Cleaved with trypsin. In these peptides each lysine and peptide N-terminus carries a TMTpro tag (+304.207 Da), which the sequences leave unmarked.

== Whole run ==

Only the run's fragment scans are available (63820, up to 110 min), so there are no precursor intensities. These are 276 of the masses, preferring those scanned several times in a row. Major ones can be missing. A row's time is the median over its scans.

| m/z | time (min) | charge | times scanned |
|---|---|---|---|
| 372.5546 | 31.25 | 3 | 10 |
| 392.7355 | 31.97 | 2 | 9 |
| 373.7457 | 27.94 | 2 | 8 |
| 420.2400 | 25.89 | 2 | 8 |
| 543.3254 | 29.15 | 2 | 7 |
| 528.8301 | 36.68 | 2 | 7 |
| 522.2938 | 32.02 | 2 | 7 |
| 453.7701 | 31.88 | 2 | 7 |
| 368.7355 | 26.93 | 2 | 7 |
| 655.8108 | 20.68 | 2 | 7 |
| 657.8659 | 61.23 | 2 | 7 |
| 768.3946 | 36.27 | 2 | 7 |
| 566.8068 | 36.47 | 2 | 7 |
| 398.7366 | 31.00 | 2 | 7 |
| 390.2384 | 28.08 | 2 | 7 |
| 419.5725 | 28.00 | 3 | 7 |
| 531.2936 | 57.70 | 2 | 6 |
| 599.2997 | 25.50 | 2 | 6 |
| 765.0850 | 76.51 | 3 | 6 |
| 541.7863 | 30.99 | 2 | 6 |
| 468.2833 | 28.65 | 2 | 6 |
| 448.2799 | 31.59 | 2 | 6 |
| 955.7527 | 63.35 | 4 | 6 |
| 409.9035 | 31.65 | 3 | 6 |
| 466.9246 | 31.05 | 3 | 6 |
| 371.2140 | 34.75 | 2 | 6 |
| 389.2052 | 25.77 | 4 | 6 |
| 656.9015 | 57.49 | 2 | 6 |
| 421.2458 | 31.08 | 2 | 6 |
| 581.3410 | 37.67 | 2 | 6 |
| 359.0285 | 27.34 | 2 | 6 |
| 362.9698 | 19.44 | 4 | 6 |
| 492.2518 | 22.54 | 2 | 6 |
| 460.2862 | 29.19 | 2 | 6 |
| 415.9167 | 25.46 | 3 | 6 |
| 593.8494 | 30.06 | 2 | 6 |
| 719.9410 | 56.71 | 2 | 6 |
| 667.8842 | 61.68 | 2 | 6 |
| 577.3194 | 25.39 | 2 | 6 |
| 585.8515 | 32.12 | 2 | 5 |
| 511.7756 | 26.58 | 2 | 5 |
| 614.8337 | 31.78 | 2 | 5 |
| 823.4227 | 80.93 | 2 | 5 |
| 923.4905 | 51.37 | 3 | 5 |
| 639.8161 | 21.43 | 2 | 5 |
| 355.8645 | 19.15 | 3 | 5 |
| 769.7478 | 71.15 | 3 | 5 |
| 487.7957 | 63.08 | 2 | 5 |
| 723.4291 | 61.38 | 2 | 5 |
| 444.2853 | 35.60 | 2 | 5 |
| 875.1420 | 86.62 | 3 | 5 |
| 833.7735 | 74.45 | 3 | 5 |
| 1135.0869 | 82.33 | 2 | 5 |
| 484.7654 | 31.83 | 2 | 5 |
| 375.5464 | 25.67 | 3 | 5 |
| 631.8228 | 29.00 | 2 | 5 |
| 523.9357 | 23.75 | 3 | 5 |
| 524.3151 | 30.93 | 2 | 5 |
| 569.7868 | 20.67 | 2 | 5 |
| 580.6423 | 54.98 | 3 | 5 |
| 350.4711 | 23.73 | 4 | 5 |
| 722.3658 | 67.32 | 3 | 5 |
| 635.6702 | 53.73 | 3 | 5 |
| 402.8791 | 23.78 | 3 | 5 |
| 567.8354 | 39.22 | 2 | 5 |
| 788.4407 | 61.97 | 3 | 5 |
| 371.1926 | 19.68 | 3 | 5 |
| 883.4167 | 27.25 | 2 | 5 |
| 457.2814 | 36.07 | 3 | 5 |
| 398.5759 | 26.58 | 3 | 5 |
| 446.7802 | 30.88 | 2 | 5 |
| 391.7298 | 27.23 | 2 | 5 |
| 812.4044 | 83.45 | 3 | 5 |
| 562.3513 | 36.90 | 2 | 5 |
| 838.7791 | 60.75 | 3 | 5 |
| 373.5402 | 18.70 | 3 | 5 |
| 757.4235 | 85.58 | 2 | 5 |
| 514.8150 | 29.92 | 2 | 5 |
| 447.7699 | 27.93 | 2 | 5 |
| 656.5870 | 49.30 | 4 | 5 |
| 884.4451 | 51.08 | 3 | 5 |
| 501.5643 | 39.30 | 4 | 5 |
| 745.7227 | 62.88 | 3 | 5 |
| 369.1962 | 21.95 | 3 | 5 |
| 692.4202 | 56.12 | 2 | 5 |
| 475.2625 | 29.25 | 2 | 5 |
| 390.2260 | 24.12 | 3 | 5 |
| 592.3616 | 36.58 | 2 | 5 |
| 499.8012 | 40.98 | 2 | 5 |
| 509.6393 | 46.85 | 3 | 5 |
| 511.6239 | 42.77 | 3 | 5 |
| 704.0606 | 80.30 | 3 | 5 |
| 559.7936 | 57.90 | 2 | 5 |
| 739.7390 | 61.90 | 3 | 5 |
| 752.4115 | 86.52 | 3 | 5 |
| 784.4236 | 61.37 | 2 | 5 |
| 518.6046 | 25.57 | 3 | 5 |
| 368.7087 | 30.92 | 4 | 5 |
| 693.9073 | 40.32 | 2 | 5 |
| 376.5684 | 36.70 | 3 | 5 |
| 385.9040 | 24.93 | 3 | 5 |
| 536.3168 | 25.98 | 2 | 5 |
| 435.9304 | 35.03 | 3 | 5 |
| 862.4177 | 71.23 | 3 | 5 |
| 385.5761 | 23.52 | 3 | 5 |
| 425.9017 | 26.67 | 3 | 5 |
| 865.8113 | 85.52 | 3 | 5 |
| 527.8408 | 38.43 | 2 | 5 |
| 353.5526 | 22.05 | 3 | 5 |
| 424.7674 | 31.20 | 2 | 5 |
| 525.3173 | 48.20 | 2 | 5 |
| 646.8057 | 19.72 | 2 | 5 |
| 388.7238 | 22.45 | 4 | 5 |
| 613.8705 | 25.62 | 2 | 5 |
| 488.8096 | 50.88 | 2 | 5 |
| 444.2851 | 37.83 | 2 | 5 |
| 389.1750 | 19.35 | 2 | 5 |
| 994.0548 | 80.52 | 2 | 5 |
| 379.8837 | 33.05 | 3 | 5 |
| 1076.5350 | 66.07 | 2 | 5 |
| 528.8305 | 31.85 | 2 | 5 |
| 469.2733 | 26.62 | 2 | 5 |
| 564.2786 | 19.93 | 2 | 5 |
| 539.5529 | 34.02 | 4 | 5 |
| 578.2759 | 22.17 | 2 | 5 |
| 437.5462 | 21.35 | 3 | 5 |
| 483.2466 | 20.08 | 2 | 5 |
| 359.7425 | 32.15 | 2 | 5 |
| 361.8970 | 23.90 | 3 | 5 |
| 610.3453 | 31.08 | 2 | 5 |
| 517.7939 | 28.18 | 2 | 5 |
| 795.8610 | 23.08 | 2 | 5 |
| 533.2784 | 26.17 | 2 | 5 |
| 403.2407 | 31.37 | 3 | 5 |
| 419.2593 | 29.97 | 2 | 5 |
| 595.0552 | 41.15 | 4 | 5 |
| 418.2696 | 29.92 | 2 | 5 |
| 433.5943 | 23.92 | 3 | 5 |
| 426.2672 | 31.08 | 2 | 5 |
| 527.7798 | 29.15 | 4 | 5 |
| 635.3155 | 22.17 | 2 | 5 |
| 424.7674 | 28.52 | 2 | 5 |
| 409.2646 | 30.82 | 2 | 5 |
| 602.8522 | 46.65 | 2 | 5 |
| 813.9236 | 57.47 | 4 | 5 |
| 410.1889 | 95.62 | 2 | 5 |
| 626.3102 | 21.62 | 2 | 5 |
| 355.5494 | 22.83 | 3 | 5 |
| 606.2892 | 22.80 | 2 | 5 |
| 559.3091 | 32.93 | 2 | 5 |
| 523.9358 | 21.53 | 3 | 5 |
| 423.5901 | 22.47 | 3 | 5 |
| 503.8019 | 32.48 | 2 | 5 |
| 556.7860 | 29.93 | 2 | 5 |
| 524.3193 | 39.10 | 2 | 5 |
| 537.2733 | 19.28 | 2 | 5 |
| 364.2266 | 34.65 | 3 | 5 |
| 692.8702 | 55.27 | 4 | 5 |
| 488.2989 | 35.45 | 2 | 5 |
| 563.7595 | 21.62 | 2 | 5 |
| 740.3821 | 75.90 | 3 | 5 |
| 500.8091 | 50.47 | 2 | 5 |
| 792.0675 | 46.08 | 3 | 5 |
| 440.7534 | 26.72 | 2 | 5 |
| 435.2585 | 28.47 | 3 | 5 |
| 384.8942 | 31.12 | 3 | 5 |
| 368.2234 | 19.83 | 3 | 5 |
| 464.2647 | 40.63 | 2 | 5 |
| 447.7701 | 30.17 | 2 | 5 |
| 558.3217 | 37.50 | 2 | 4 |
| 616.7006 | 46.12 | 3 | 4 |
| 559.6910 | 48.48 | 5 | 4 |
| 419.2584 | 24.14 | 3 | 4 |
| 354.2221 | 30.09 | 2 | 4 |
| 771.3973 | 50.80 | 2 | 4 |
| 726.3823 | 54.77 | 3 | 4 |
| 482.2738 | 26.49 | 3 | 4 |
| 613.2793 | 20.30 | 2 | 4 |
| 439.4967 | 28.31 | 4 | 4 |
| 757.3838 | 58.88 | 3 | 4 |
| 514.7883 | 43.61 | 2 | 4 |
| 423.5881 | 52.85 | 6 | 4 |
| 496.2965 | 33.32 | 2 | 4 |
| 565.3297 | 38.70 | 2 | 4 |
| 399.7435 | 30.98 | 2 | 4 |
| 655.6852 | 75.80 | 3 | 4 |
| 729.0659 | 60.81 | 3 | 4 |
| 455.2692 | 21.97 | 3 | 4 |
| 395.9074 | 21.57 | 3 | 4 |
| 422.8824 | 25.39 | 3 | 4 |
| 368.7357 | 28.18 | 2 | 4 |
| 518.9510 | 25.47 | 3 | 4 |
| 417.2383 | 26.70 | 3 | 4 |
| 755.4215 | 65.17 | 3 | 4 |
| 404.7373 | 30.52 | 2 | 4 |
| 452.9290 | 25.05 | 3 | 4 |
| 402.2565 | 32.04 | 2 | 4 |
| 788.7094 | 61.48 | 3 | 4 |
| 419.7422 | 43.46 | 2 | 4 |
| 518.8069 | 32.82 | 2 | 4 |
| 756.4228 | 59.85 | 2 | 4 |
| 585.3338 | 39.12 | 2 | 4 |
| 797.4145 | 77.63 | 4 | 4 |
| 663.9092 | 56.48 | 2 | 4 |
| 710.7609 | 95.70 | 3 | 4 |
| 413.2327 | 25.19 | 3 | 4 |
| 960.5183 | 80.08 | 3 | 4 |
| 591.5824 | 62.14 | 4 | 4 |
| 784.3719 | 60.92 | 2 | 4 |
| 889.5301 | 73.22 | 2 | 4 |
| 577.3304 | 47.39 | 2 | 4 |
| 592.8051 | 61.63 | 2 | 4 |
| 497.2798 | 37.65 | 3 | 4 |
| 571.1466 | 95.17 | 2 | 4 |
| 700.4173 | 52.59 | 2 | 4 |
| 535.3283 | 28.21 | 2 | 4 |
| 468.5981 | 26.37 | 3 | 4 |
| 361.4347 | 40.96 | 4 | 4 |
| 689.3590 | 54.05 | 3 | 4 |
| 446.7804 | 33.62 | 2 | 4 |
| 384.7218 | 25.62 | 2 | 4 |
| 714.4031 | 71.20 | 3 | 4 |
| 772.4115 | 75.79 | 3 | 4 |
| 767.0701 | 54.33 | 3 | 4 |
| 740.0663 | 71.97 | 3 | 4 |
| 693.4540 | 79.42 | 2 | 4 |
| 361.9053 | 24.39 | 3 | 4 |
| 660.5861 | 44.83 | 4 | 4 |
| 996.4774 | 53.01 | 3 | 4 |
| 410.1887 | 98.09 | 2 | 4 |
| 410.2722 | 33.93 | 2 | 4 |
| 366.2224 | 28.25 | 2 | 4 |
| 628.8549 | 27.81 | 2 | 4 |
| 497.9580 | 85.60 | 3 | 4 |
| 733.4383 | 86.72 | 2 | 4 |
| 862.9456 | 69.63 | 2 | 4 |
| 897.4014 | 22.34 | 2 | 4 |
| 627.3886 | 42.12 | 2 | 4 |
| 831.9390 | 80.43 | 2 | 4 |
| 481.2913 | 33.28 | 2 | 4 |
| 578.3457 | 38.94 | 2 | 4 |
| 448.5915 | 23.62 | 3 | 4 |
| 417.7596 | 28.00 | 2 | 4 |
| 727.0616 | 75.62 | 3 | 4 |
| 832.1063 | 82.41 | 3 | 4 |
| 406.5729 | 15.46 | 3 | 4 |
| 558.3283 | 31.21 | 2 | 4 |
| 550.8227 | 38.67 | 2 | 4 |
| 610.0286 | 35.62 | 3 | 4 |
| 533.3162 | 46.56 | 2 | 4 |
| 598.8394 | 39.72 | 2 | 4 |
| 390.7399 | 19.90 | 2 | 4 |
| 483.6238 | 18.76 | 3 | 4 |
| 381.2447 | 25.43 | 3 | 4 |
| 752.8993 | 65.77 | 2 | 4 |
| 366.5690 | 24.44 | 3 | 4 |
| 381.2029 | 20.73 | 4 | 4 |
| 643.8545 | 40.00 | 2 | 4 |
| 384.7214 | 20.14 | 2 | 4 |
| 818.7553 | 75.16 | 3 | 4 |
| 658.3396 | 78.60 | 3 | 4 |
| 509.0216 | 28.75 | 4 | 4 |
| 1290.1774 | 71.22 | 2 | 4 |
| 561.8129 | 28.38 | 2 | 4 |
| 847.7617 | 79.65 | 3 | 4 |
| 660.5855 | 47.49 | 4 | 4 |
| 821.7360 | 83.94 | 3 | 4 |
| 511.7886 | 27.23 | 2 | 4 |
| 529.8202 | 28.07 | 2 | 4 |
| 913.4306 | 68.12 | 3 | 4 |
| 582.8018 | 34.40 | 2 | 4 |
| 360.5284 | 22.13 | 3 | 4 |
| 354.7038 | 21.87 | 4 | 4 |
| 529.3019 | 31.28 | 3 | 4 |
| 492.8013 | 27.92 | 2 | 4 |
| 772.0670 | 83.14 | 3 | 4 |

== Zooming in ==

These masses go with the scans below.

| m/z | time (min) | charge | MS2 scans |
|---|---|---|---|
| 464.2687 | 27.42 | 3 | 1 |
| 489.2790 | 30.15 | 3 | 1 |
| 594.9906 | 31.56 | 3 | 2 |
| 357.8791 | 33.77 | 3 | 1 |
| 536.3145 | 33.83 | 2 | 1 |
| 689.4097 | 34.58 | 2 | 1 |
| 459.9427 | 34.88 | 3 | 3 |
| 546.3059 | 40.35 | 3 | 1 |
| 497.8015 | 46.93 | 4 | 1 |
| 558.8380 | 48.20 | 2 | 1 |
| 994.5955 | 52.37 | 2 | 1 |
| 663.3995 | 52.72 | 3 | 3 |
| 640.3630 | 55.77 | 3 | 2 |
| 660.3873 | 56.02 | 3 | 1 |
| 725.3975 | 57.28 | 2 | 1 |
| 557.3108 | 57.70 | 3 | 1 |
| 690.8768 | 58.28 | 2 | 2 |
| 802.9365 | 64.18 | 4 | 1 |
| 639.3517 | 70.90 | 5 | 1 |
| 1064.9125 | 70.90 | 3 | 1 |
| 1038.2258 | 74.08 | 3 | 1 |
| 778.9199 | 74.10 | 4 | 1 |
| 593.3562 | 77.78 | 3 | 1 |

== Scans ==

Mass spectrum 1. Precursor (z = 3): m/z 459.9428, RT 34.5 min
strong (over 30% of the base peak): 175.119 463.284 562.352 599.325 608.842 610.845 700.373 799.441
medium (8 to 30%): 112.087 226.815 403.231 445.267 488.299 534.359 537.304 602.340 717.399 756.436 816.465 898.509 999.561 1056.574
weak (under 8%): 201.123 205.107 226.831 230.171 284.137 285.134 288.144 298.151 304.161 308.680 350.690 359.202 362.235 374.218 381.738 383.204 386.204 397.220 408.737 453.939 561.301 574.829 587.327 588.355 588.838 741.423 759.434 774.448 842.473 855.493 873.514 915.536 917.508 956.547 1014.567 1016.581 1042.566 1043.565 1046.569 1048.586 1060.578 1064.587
Peak annotations:
| m/z | ion |
|---|---|
| 175.119 | y1 |
| 304.161 | y2 |
| 403.231 | y3 |
| 308.680 | y5(2+) |
| 717.399 | y6 |
| 359.202 | y6(2+) |
| 816.465 | y7 |
| 408.737 | y7(2+) |
| 915.536 | y8 |
| 1016.581 | y9 |
| 362.235 | b1 |
| 463.284 | b2 |
| 562.352 | b3 |
| 488.299 | b7(2+) |
| 386.204 | y3-NH3 |
| 599.325 | y5-NH3 |
| 700.373 | y6-NH3 |
| 350.690 | y6-NH3(2+) |
| 799.441 | y7-NH3 |
| 898.509 | y8-NH3 |
| 999.561 | y9-NH3 |
| 534.359 | a3 |
| 453.939 | p-H2O(3+) |
| 201.123 | internal TV |
| 112.087 | imm R-NH3 |
Interpretation: GTVVTGRVER (prob. 0.99)

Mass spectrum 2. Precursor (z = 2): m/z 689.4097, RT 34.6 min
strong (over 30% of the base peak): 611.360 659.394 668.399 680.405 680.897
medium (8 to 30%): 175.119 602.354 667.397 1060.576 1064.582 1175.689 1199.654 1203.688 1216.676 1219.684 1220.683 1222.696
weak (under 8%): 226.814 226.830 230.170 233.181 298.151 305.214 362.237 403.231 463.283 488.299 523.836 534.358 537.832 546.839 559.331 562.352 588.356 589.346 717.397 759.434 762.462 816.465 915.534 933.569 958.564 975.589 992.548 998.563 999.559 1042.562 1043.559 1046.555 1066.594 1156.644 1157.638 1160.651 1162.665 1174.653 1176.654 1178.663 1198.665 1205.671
Same neutral mass as scan 1, in a different charge state and at about the same time. The peaks in common include that scan's b2, b3, b7(2+), y1, y3, y6, y7 and y8.
Peak annotations:
| m/z | ion |
|---|---|
| 175.119 | y1 |
| 403.231 | y3 |
| 559.331 | y4 |
| 717.397 | y6 |
| 816.465 | y7 |
| 915.534 | y8 |
| 362.237 | b1 |
| 463.283 | b2 |
| 562.352 | b3 |
| 762.462 | b5 |
| 975.589 | b7 |
| 488.299 | b7(2+) |
| 537.832 | b8(2+) |
| 1203.688 | b9 |
| 602.354 | b9(2+) |
| 998.563 | y9-H2O |
| 999.559 | y9-NH3 |
| 958.564 | b7-NH3 |
| 534.358 | a3 |
| 680.405 | p-H2O(2+) |
| 680.897 | p-NH3(2+) |
| 305.214 | cleaved tag |
Interpretation: GTVVTGRVER (prob. 0.99)

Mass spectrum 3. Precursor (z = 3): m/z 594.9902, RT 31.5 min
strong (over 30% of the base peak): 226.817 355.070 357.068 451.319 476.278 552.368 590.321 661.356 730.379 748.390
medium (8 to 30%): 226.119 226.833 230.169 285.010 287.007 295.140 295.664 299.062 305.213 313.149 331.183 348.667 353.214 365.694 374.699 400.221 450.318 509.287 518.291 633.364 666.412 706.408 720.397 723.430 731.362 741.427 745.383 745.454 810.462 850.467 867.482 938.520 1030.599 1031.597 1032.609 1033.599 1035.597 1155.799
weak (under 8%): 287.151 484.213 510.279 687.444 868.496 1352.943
Peak annotations:
| m/z | ion |
|---|---|
| 451.319 | y1 |
| 552.368 | y2 |
| 666.412 | y3 |
| 723.430 | y4 |
| 810.462 | y5 |
| 867.482 | y6 |
| 938.520 | y7 |
| 518.291 | y8(2+) |
| 476.278 | b2 |
| 590.321 | b3 |
| 661.356 | b4 |
| 748.390 | b5 |
| 706.408 | y4-NH3 |
| 353.214 | y4-H2O(2+) |
| 509.287 | y8-H2O(2+) |
| 730.379 | b5-H2O |
| 731.362 | b5-NH3 |
| 633.364 | a4 |
| 720.397 | a5 |
| 226.119 | internal PAG |
| 313.149 | internal SPAG |
| 484.213 | internal PAGSGN |
| 305.213 | cleaved tag |
Interpretation: GNNASPAGSGNTK (prob. 0.99)

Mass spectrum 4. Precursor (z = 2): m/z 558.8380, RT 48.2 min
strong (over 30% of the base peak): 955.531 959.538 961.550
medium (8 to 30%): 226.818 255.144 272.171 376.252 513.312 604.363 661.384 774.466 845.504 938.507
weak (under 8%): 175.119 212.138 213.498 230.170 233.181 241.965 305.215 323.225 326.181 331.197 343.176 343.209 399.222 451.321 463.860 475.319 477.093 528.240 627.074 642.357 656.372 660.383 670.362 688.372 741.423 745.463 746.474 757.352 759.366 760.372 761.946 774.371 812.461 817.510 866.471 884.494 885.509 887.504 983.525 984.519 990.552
Peak annotations:
| m/z | ion |
|---|---|
| 175.119 | y1 |
| 272.171 | y2 |
| 343.209 | y3 |
| 513.312 | y5 |
| 642.357 | y6 |
| 741.423 | y7 |
| 376.252 | b1 |
| 475.319 | b2 |
| 604.363 | b3 |
| 661.384 | b4 |
| 774.466 | b5 |
| 845.504 | b6 |
| 255.144 | y2-NH3 |
| 326.181 | y3-NH3 |
| 746.474 | a5 |
| 817.510 | a6 |
| 399.222 | internal VEGL |
| 305.215 | cleaved tag |
Interpretation: AVEGLAPR (prob. 0.99)

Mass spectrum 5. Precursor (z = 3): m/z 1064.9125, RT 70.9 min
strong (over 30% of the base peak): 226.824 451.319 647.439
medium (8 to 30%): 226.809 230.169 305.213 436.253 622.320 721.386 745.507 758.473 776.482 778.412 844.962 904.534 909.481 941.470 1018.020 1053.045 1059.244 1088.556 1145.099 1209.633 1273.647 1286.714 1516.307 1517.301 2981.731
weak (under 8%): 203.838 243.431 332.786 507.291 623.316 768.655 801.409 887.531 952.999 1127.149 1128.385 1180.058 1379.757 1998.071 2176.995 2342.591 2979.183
Peak annotations:
| m/z | ion |
|---|---|
| 451.319 | y1 |
| 647.439 | y3 |
| 776.482 | y4 |
| 904.534 | y5 |
| 436.253 | b1 |
| 507.291 | b2 |
| 622.320 | b3 |
| 721.386 | b4 |
| 778.412 | b5 |
| 941.470 | b6 |
| 844.962 | b10(2+) |
| 909.481 | b11(2+) |
| 952.999 | b12(2+) |
| 1053.045 | b14(2+) |
| 1088.556 | b15(2+) |
| 1145.099 | b16(2+) |
| 1273.647 | b18(2+) |
| 758.473 | y4-H2O |
| 1059.244 | p-NH3(3+) |
| 305.213 | cleaved tag |
Interpretation: MADVGYVSKEESEAAIQEPVK (prob. 0.99)

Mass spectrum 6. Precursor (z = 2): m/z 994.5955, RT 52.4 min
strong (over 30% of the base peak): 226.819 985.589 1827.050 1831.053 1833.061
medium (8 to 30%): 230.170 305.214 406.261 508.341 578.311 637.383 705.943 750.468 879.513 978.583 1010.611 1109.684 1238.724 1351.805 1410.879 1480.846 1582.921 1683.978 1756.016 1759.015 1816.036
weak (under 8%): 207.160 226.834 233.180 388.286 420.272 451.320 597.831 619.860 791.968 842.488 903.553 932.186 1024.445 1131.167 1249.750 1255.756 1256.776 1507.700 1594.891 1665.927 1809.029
Peak annotations:
| m/z | ion |
|---|---|
| 451.320 | y1 |
| 508.341 | y2 |
| 637.383 | y3 |
| 750.468 | y4 |
| 879.513 | y5 |
| 978.583 | y6 |
| 1410.879 | y7 |
| 705.943 | y7(2+) |
| 1582.921 | y9 |
| 791.968 | y9(2+) |
| 406.261 | b1 |
| 578.311 | b3 |
| 1010.611 | b4 |
| 1109.684 | b5 |
| 1238.724 | b6 |
| 619.860 | b6(2+) |
| 1351.805 | b7 |
| 1480.846 | b8 |
| 985.589 | p-H2O(2+) |
| 305.214 | cleaved tag |
Interpretation: TGDKVELEGK (prob. 0.99)

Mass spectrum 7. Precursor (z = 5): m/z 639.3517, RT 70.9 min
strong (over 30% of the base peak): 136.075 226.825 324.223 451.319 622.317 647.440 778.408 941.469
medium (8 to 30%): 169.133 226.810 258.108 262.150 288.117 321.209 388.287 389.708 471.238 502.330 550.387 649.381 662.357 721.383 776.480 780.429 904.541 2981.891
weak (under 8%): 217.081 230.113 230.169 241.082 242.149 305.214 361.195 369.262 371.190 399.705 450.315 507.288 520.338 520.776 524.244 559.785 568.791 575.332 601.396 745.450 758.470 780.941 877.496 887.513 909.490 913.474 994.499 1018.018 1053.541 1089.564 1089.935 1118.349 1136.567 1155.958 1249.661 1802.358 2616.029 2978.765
Same neutral mass as scan 5, in a different charge state and at about the same time. Shared peaks include that scan's b3, b4, b5, b6, y1, y3, y4 and y5.
Peak annotations:
| m/z | ion |
|---|---|
| 451.319 | y1 |
| 550.387 | y2 |
| 647.440 | y3 |
| 324.223 | y3(2+) |
| 776.480 | y4 |
| 904.541 | y5 |
| 507.288 | b2 |
| 622.317 | b3 |
| 721.383 | b4 |
| 778.408 | b5 |
| 941.469 | b6 |
| 758.470 | y4-H2O |
| 887.513 | y5-NH3 |
| 913.474 | a6 |
| 217.081 | internal ES |
| 230.113 | internal QE-CO |
| 242.149 | internal IQ |
| 258.108 | internal QE |
| 288.117 | internal SEA |
| 371.190 | internal IQE |
| 502.330 | internal SK-H2O |
| 520.338 | internal SK |
| 649.381 | internal SKE |
| 136.075 | imm Y |
| 305.214 | cleaved tag |
Interpretation: MADVGYVSKEESEAAIQEPVK (prob. 0.99)

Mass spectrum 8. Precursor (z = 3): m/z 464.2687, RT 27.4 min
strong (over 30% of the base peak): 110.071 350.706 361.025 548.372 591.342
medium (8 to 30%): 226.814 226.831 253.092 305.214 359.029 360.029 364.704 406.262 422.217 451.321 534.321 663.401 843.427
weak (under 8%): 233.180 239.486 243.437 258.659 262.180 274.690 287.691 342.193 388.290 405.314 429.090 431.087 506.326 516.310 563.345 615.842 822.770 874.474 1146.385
Peak annotations:
| m/z | ion |
|---|---|
| 451.321 | y1 |
| 548.372 | y2 |
| 274.690 | y2(2+) |
| 663.401 | y3 |
| 406.262 | b1 |
| 534.321 | b2 |
| 591.342 | b3 |
| 364.704 | b4(2+) |
| 843.427 | b5 |
| 422.217 | b5(2+) |
| 516.310 | b2-H2O |
| 506.326 | a2 |
| 563.345 | a3 |
| 253.092 | internal HD |
| 110.071 | imm H |
| 305.214 | cleaved tag |
Interpretation: TQGHDPK (prob. 0.99)

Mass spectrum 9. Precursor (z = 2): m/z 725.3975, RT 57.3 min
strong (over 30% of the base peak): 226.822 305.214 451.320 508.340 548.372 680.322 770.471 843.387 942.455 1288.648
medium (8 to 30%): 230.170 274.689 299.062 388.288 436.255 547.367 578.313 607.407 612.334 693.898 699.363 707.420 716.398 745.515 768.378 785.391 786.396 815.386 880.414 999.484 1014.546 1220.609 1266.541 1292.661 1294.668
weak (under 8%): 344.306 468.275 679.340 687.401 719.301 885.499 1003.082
Peak annotations:
| m/z | ion |
|---|---|
| 451.320 | y1 |
| 508.340 | y2 |
| 607.407 | y3 |
| 770.471 | y4 |
| 885.499 | y5 |
| 1014.546 | y6 |
| 436.255 | b1 |
| 680.322 | b3 |
| 843.387 | b4 |
| 942.455 | b5 |
| 999.484 | b6 |
| 815.386 | a4 |
| 716.398 | p-H2O(2+) |
| 305.214 | cleaved tag |
Interpretation: MEDYVGK (prob. 0.99)
Apparently also in the isolation window: YGSSSYDSDFGGTPK, charge 3, m/z 726.03; its peaks: y2 548.372, b3 612.334, b4 699.363, b5 786.396, b9 1266.541

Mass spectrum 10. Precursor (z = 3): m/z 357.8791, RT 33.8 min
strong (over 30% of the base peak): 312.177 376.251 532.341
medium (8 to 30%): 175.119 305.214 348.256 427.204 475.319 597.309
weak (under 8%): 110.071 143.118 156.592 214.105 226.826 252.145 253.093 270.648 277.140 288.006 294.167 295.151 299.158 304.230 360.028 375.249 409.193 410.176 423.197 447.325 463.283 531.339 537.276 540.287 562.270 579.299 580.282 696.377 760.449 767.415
Peak annotations:
| m/z | ion |
|---|---|
| 175.119 | y1 |
| 312.177 | y2 |
| 156.592 | y2(2+) |
| 427.204 | y3 |
| 214.105 | y3(2+) |
| 540.287 | y4 |
| 270.648 | y4(2+) |
| 597.309 | y5 |
| 299.158 | y5(2+) |
| 696.377 | y6 |
| 376.251 | b1 |
| 475.319 | b2 |
| 532.341 | b3 |
| 760.449 | b5 |
| 294.167 | y2-H2O |
| 295.151 | y2-NH3 |
| 409.193 | y3-H2O |
| 410.176 | y3-NH3 |
| 579.299 | y5-H2O |
| 580.282 | y5-NH3 |
| 348.256 | a1 |
| 447.325 | a2 |
| 253.093 | internal DH |
| 423.197 | internal GLDH |
| 110.071 | imm H |
| 305.214 | cleaved tag |
Interpretation: AVGLDHR (prob. 0.99)

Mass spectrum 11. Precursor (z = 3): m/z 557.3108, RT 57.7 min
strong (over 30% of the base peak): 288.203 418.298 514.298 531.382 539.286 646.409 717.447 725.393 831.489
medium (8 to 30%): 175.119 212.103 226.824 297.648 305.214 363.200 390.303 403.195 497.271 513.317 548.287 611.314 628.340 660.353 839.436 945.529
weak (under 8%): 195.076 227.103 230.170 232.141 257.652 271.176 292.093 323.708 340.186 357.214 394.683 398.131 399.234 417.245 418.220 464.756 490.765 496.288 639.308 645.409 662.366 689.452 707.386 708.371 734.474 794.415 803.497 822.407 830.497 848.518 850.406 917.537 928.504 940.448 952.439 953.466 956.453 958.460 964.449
Peak annotations:
| m/z | ion |
|---|---|
| 175.119 | y1 |
| 288.203 | y2 |
| 417.245 | y3 |
| 514.298 | y4 |
| 257.652 | y4(2+) |
| 628.340 | y5 |
| 725.393 | y6 |
| 363.200 | y6(2+) |
| 839.436 | y7 |
| 418.298 | b1 |
| 531.382 | b2 |
| 646.409 | b3 |
| 717.447 | b4 |
| 831.489 | b5 |
| 945.529 | b6 |
| 271.176 | y2-NH3 |
| 399.234 | y3-H2O |
| 496.288 | y4-H2O |
| 497.271 | y4-NH3 |
| 611.314 | y5-NH3 |
| 707.386 | y6-H2O |
| 708.371 | y6-NH3 |
| 822.407 | y7-NH3 |
| 928.504 | b6-NH3 |
| 390.303 | a1 |
| 689.452 | a4 |
| 803.497 | a5 |
| 917.537 | a6 |
| 212.103 | internal NP |
| 227.103 | internal PE |
| 340.186 | internal PEL |
| 305.214 | cleaved tag |
Interpretation: IIDANNPNPELR (prob. 0.99)

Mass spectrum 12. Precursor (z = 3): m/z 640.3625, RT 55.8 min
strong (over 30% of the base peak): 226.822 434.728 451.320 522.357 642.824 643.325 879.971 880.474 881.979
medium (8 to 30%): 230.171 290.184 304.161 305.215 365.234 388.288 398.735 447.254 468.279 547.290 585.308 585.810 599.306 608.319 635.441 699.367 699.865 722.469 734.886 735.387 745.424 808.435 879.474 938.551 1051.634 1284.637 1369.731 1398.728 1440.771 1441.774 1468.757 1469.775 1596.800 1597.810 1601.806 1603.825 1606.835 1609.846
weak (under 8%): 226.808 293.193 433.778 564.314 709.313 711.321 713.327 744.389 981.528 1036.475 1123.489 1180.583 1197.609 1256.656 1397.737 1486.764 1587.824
Peak annotations:
| m/z | ion |
|---|---|
| 451.320 | y1 |
| 522.357 | y2 |
| 635.441 | y3 |
| 722.469 | y4 |
| 938.551 | y6 |
| 1051.634 | y7 |
| 468.279 | b1 |
| 434.728 | b4(2+) |
| 981.528 | b5 |
| 1197.609 | b7 |
| 599.306 | b7(2+) |
| 1284.637 | b8 |
| 642.824 | b8(2+) |
| 1397.737 | b9 |
| 699.367 | b9(2+) |
| 1468.757 | b10 |
| 734.886 | b10(2+) |
| 1180.583 | b7-NH3 |
| 1369.731 | a9 |
| 1440.771 | a10 |
| 305.215 | cleaved tag |
| 643.325 | b8(2+)+i |
| 699.865 | b9(2+)+i |
| 1441.774 | a10+i |
Interpretation: YREDISESLAK (prob. 0.99)

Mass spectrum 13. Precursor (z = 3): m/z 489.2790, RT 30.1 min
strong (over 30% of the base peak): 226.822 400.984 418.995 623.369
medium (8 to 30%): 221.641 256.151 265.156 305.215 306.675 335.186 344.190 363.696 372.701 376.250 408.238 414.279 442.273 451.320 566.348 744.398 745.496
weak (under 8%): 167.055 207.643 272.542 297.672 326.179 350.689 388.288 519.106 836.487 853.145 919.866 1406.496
Peak annotations:
| m/z | ion |
|---|---|
| 451.320 | y1 |
| 566.348 | y2 |
| 623.369 | y3 |
| 836.487 | y6 |
| 442.273 | b1 |
| 221.641 | b1(2+) |
| 265.156 | b2(2+) |
| 344.190 | b4(2+) |
| 744.398 | b5 |
| 372.701 | b5(2+) |
| 256.151 | b2-H2O(2+) |
| 306.675 | b3-H2O(2+) |
| 335.186 | b4-H2O(2+) |
| 363.696 | b5-H2O(2+) |
| 414.279 | a1 |
| 305.215 | cleaved tag |
Interpretation: HSTGGVGDK (prob. 0.99)

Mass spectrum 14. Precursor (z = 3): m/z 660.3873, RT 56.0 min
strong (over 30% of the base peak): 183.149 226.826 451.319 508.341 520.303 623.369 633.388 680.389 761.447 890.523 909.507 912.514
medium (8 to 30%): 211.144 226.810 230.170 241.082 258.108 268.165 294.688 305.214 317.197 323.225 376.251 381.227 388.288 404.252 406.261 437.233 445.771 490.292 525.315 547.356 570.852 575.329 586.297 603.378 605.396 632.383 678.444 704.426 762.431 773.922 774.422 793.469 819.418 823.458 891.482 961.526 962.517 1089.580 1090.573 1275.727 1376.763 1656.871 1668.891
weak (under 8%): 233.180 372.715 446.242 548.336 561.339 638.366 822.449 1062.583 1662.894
Peak annotations:
| m/z | ion |
|---|---|
| 451.319 | y1 |
| 404.252 | y4(2+) |
| 525.315 | y6(2+) |
| 1275.727 | y8 |
| 638.366 | y8(2+) |
| 1376.763 | y9 |
| 376.251 | b1 |
| 490.292 | b2 |
| 603.378 | b3 |
| 704.426 | b4 |
| 912.514 | b6-H2O |
| 305.214 | cleaved tag |
Interpretation: ANLTPELEAERK (prob. 0.99)
Apparently also in the isolation window: TNLQEAQPLGNGK, charge 3, m/z 660.05; its peaks: y2 508.341, b2 520.303, b3 633.388, b4 761.447, b6 961.526, b7 1089.580

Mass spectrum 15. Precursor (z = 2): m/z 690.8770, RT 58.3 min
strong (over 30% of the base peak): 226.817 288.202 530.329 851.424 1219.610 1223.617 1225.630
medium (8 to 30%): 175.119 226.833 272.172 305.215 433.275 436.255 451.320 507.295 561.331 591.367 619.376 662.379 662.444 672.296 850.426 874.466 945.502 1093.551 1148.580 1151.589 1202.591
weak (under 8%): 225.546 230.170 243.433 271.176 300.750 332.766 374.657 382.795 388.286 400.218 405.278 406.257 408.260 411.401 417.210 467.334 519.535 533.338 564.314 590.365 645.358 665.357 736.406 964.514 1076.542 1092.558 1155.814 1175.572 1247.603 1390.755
Peak annotations:
| m/z | ion |
|---|---|
| 175.119 | y1 |
| 288.202 | y2 |
| 530.329 | y4 |
| 645.358 | y5 |
| 874.466 | y8 |
| 945.502 | y9 |
| 436.255 | b1 |
| 507.295 | b2 |
| 564.314 | b3 |
| 665.357 | b4 |
| 736.406 | b5 |
| 851.424 | b6 |
| 964.514 | b7 |
| 1093.551 | b8 |
| 271.176 | y2-NH3 |
| 400.218 | y3-NH3 |
| 408.260 | a1 |
| 305.215 | cleaved tag |
Interpretation: MAGTADIEIR (prob. 0.99)

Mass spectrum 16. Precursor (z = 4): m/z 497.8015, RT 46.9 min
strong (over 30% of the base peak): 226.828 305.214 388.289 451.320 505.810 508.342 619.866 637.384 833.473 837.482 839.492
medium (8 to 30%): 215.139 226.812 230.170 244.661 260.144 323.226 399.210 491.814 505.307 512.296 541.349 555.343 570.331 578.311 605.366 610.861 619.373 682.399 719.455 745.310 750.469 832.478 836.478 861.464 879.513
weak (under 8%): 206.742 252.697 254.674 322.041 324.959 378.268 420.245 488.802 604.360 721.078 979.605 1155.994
Same neutral mass as scan 6, in a different charge state, but 5 min earlier. The peaks in common include that scan's b3, b6(2+), y1, y2, y3, y4 and y5.
Peak annotations:
| m/z | ion |
|---|---|
| 451.320 | y1 |
| 508.342 | y2 |
| 254.674 | y2(2+) |
| 637.384 | y3 |
| 750.469 | y4 |
| 879.513 | y5 |
| 578.311 | b3 |
| 505.810 | b4(2+) |
| 555.343 | b5(2+) |
| 619.866 | b6(2+) |
| 619.373 | y3-H2O |
| 610.861 | b6-H2O(2+) |
| 378.268 | a1 |
| 305.214 | cleaved tag |
Interpretation: TGDKVELEGK (prob. 0.99)

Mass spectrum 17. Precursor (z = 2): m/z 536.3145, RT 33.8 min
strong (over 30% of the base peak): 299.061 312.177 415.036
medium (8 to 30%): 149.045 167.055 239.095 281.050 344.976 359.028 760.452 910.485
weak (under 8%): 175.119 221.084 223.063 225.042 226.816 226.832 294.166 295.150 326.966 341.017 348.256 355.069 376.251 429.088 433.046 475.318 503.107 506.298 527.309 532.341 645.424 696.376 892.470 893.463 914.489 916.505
Same neutral mass as scan 10, at another charge and at about the same time. The peaks in common include scan 10's b1, b2, b3, b5, y1, y2 and y6.
Peak annotations:
| m/z | ion |
|---|---|
| 175.119 | y1 |
| 312.177 | y2 |
| 696.376 | y6 |
| 376.251 | b1 |
| 475.318 | b2 |
| 532.341 | b3 |
| 645.424 | b4 |
| 760.452 | b5 |
| 294.166 | y2-H2O |
| 295.150 | y2-NH3 |
| 348.256 | a1 |
| 527.309 | p-H2O(2+) |
Interpretation: AVGLDHR (prob. 0.99)

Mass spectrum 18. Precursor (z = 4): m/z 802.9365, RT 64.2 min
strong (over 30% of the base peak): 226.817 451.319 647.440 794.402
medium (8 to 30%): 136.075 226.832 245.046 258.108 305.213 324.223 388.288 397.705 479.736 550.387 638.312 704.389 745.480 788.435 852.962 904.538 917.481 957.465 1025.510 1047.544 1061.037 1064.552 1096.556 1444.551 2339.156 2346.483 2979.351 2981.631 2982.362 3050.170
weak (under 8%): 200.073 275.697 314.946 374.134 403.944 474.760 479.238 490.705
Relative to scan 7, the neutral mass is about 15.99 Da heavier. Shared peaks include that scan's y1, y2, y3, y3(2+) and y5. Moved by the same mass: scan 7's b3 to 638.312, b5 to 794.402, b6 to 957.465.
Peak annotations:
| m/z | ion |
|---|---|
| 451.319 | y1 |
| 550.387 | y2 |
| 275.697 | y2(2+) |
| 647.440 | y3 |
| 324.223 | y3(2+) |
| 904.538 | y5 |
| 638.312 | b3 |
| 794.402 | b5 |
| 957.465 | b6 |
| 788.435 | b9(2+) |
| 852.962 | b10(2+) |
| 917.481 | b11(2+) |
| 1025.510 | b13(2+) |
| 1061.037 | b14(2+) |
| 1096.556 | b15(2+) |
| 258.108 | internal QE |
| 136.075 | imm Y |
| 305.213 | cleaved tag |
Interpretation: M[Oxidation]ADVGYVSKEESEAAIQEPVK (prob. 0.99)

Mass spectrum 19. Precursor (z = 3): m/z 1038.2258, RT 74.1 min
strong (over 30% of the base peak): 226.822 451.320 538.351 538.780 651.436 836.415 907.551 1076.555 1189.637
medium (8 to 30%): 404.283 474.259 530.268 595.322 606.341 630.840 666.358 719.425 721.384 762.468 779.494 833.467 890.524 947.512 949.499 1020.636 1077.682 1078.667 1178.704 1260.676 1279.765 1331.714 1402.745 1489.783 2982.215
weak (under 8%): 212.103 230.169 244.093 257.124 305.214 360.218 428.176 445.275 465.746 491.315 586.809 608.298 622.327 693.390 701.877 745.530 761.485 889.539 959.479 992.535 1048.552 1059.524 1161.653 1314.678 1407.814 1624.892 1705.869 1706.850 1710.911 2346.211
Peak annotations:
| m/z | ion |
|---|---|
| 451.320 | y1 |
| 538.351 | y2 |
| 651.436 | y3 |
| 779.494 | y4 |
| 907.551 | y5 |
| 1020.636 | y6 |
| 1178.704 | y8 |
| 1279.765 | y9 |
| 1407.814 | y10 |
| 1710.911 | y13 |
| 404.283 | b1 |
| 491.315 | b2 |
| 606.341 | b3 |
| 719.425 | b4 |
| 833.467 | b5 |
| 947.512 | b6 |
| 1076.555 | b7 |
| 1189.637 | b8 |
| 1260.676 | b9 |
| 1331.714 | b10 |
| 1402.745 | b11 |
| 1489.783 | b12 |
| 1705.869 | b14 |
| 761.485 | y4-H2O |
| 762.468 | y4-NH3 |
| 889.539 | y5-H2O |
| 890.524 | y5-NH3 |
| 445.275 | y5-H2O(2+) |
| 1059.524 | b7-NH3 |
| 1314.678 | b10-NH3 |
| 1048.552 | a7 |
| 244.093 | internal NE |
| 257.124 | internal QQ |
| 305.214 | cleaved tag |
Interpretation: VSDLNNEIAAASSEQTTGIQQISK (prob. 0.99)

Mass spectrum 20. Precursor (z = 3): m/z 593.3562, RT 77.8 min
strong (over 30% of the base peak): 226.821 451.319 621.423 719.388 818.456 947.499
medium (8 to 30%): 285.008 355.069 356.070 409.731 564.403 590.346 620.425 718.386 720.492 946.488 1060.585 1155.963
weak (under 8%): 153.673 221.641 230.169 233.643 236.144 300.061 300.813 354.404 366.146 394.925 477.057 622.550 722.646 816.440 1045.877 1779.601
Peak annotations: no ion series assigned
Interpretation: not identified
Several fragments fit a peptide of similar m/z: VGEEVEIVGIK, charge 3, m/z 594.03; its peaks: y1 451.319, y2 564.403, b3 590.346, y3 621.423, b4 719.388, y4 720.492, b5 818.456, b6 947.499, b7 1060.585

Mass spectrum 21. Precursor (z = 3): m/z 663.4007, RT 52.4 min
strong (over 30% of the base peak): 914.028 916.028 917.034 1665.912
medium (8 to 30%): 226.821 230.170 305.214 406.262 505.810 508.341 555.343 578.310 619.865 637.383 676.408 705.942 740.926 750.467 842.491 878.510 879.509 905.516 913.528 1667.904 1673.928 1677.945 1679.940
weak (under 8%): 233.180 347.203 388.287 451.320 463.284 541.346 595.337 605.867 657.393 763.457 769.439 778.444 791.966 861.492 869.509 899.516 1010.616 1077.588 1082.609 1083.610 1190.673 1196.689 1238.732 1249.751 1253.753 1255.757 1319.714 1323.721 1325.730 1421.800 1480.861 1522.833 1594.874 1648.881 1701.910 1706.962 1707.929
The same neutral mass as scan 16, at another charge, but 5 min later. Recurring here: that scan's b4(2+), b5(2+), b6(2+), y1, y2, y3, y4 and y5.
Peak annotations:
| m/z | ion |
|---|---|
| 451.320 | y1 |
| 508.341 | y2 |
| 637.383 | y3 |
| 750.467 | y4 |
| 879.509 | y5 |
| 705.942 | y7(2+) |
| 763.457 | y8(2+) |
| 791.966 | y9(2+) |
| 406.262 | b1 |
| 463.284 | b2 |
| 578.310 | b3 |
| 1010.616 | b4 |
| 505.810 | b4(2+) |
| 555.343 | b5(2+) |
| 1238.732 | b6 |
| 619.865 | b6(2+) |
| 676.408 | b7(2+) |
| 1480.861 | b8 |
| 740.926 | b8(2+) |
| 769.439 | b9(2+) |
| 861.492 | y5-H2O |
| 657.393 | p-H2O(3+) |
| 305.214 | cleaved tag |
Interpretation: TGDKVELEGK (prob. 0.99)

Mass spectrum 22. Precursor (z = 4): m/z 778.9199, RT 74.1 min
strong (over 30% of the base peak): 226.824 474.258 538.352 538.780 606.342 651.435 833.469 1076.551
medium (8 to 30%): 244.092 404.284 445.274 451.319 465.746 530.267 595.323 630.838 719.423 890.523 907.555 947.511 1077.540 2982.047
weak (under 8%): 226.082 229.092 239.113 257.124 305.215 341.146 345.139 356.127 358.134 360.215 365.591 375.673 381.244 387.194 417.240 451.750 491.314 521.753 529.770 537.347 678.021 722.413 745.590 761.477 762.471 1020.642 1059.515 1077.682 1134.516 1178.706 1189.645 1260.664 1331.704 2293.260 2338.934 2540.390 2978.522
The same neutral mass as scan 19, at another charge and at about the same time. Shared peaks include scan 19's b9, b10, y1, y2, y3, y5, y6 and y8.
Peak annotations:
| m/z | ion |
|---|---|
| 451.319 | y1 |
| 538.352 | y2 |
| 651.435 | y3 |
| 907.555 | y5 |
| 1020.642 | y6 |
| 1178.706 | y8 |
| 404.284 | b1 |
| 491.314 | b2 |
| 606.342 | b3 |
| 719.423 | b4 |
| 833.469 | b5 |
| 947.511 | b6 |
| 1076.551 | b7 |
| 1189.645 | b8 |
| 1260.664 | b9 |
| 1331.704 | b10 |
| 761.477 | y4-H2O |
| 762.471 | y4-NH3 |
| 381.244 | y4-H2O(2+) |
| 890.523 | y5-NH3 |
| 445.274 | y5-H2O(2+) |
| 1059.515 | b7-NH3 |
| 226.082 | internal NE-H2O |
| 229.092 | internal NN |
| 244.092 | internal NE |
| 257.124 | internal QQ |
| 345.139 | internal SEQ |
| 358.134 | internal NNE |
| 305.215 | cleaved tag |
Interpretation: VSDLNNEIAAASSEQTTGIQQISK (prob. 0.99)

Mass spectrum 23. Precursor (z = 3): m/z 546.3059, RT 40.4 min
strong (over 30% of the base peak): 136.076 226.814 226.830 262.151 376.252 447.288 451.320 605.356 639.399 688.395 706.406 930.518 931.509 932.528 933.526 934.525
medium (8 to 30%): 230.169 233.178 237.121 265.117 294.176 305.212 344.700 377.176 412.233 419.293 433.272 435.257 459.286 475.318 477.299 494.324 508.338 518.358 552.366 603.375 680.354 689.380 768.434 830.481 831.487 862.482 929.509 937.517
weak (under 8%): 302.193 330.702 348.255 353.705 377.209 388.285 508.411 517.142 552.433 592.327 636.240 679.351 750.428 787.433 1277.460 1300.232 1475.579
Peak annotations:
| m/z | ion |
|---|---|
| 451.320 | y1 |
| 552.366 | y2 |
| 639.399 | y3 |
| 931.509 | y5 |
| 376.252 | b1 |
| 477.299 | b2 |
| 605.356 | b3 |
| 706.406 | b4 |
| 750.428 | y4-H2O |
| 459.286 | b2-H2O |
| 688.395 | b4-H2O |
| 689.380 | b4-NH3 |
| 348.255 | a1 |
| 136.076 | imm Y |
| 305.212 | cleaved tag |
Interpretation: ATQTYESTK (prob. 0.99)

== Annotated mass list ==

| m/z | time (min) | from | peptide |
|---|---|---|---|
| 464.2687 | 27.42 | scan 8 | TQGHDPK |
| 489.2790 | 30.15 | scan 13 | HSTGGVGDK |
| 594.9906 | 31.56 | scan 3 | GNNASPAGSGNTK |
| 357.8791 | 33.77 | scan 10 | AVGLDHR |
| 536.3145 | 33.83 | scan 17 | AVGLDHR |
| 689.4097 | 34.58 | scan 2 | GTVVTGRVER |
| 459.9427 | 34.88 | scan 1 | GTVVTGRVER |
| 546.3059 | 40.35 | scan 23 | ATQTYESTK |
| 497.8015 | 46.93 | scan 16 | TGDKVELEGK |
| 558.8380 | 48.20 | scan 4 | AVEGLAPR |
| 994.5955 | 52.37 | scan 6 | TGDKVELEGK |
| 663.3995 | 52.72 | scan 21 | TGDKVELEGK |
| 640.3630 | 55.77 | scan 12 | YREDISESLAK |
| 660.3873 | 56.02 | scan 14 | ANLTPELEAERK |
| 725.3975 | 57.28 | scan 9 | MEDYVGK |
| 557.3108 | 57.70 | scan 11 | IIDANNPNPELR |
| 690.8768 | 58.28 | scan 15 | MAGTADIEIR |
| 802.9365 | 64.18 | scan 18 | M[Oxidation]ADVGYVSKEESEAAIQEPVK |
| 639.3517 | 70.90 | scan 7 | MADVGYVSKEESEAAIQEPVK |
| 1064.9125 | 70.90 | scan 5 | MADVGYVSKEESEAAIQEPVK |
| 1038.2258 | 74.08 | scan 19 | VSDLNNEIAAASSEQTTGIQQISK |
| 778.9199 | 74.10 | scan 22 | VSDLNNEIAAASSEQTTGIQQISK |
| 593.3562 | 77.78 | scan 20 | not assigned |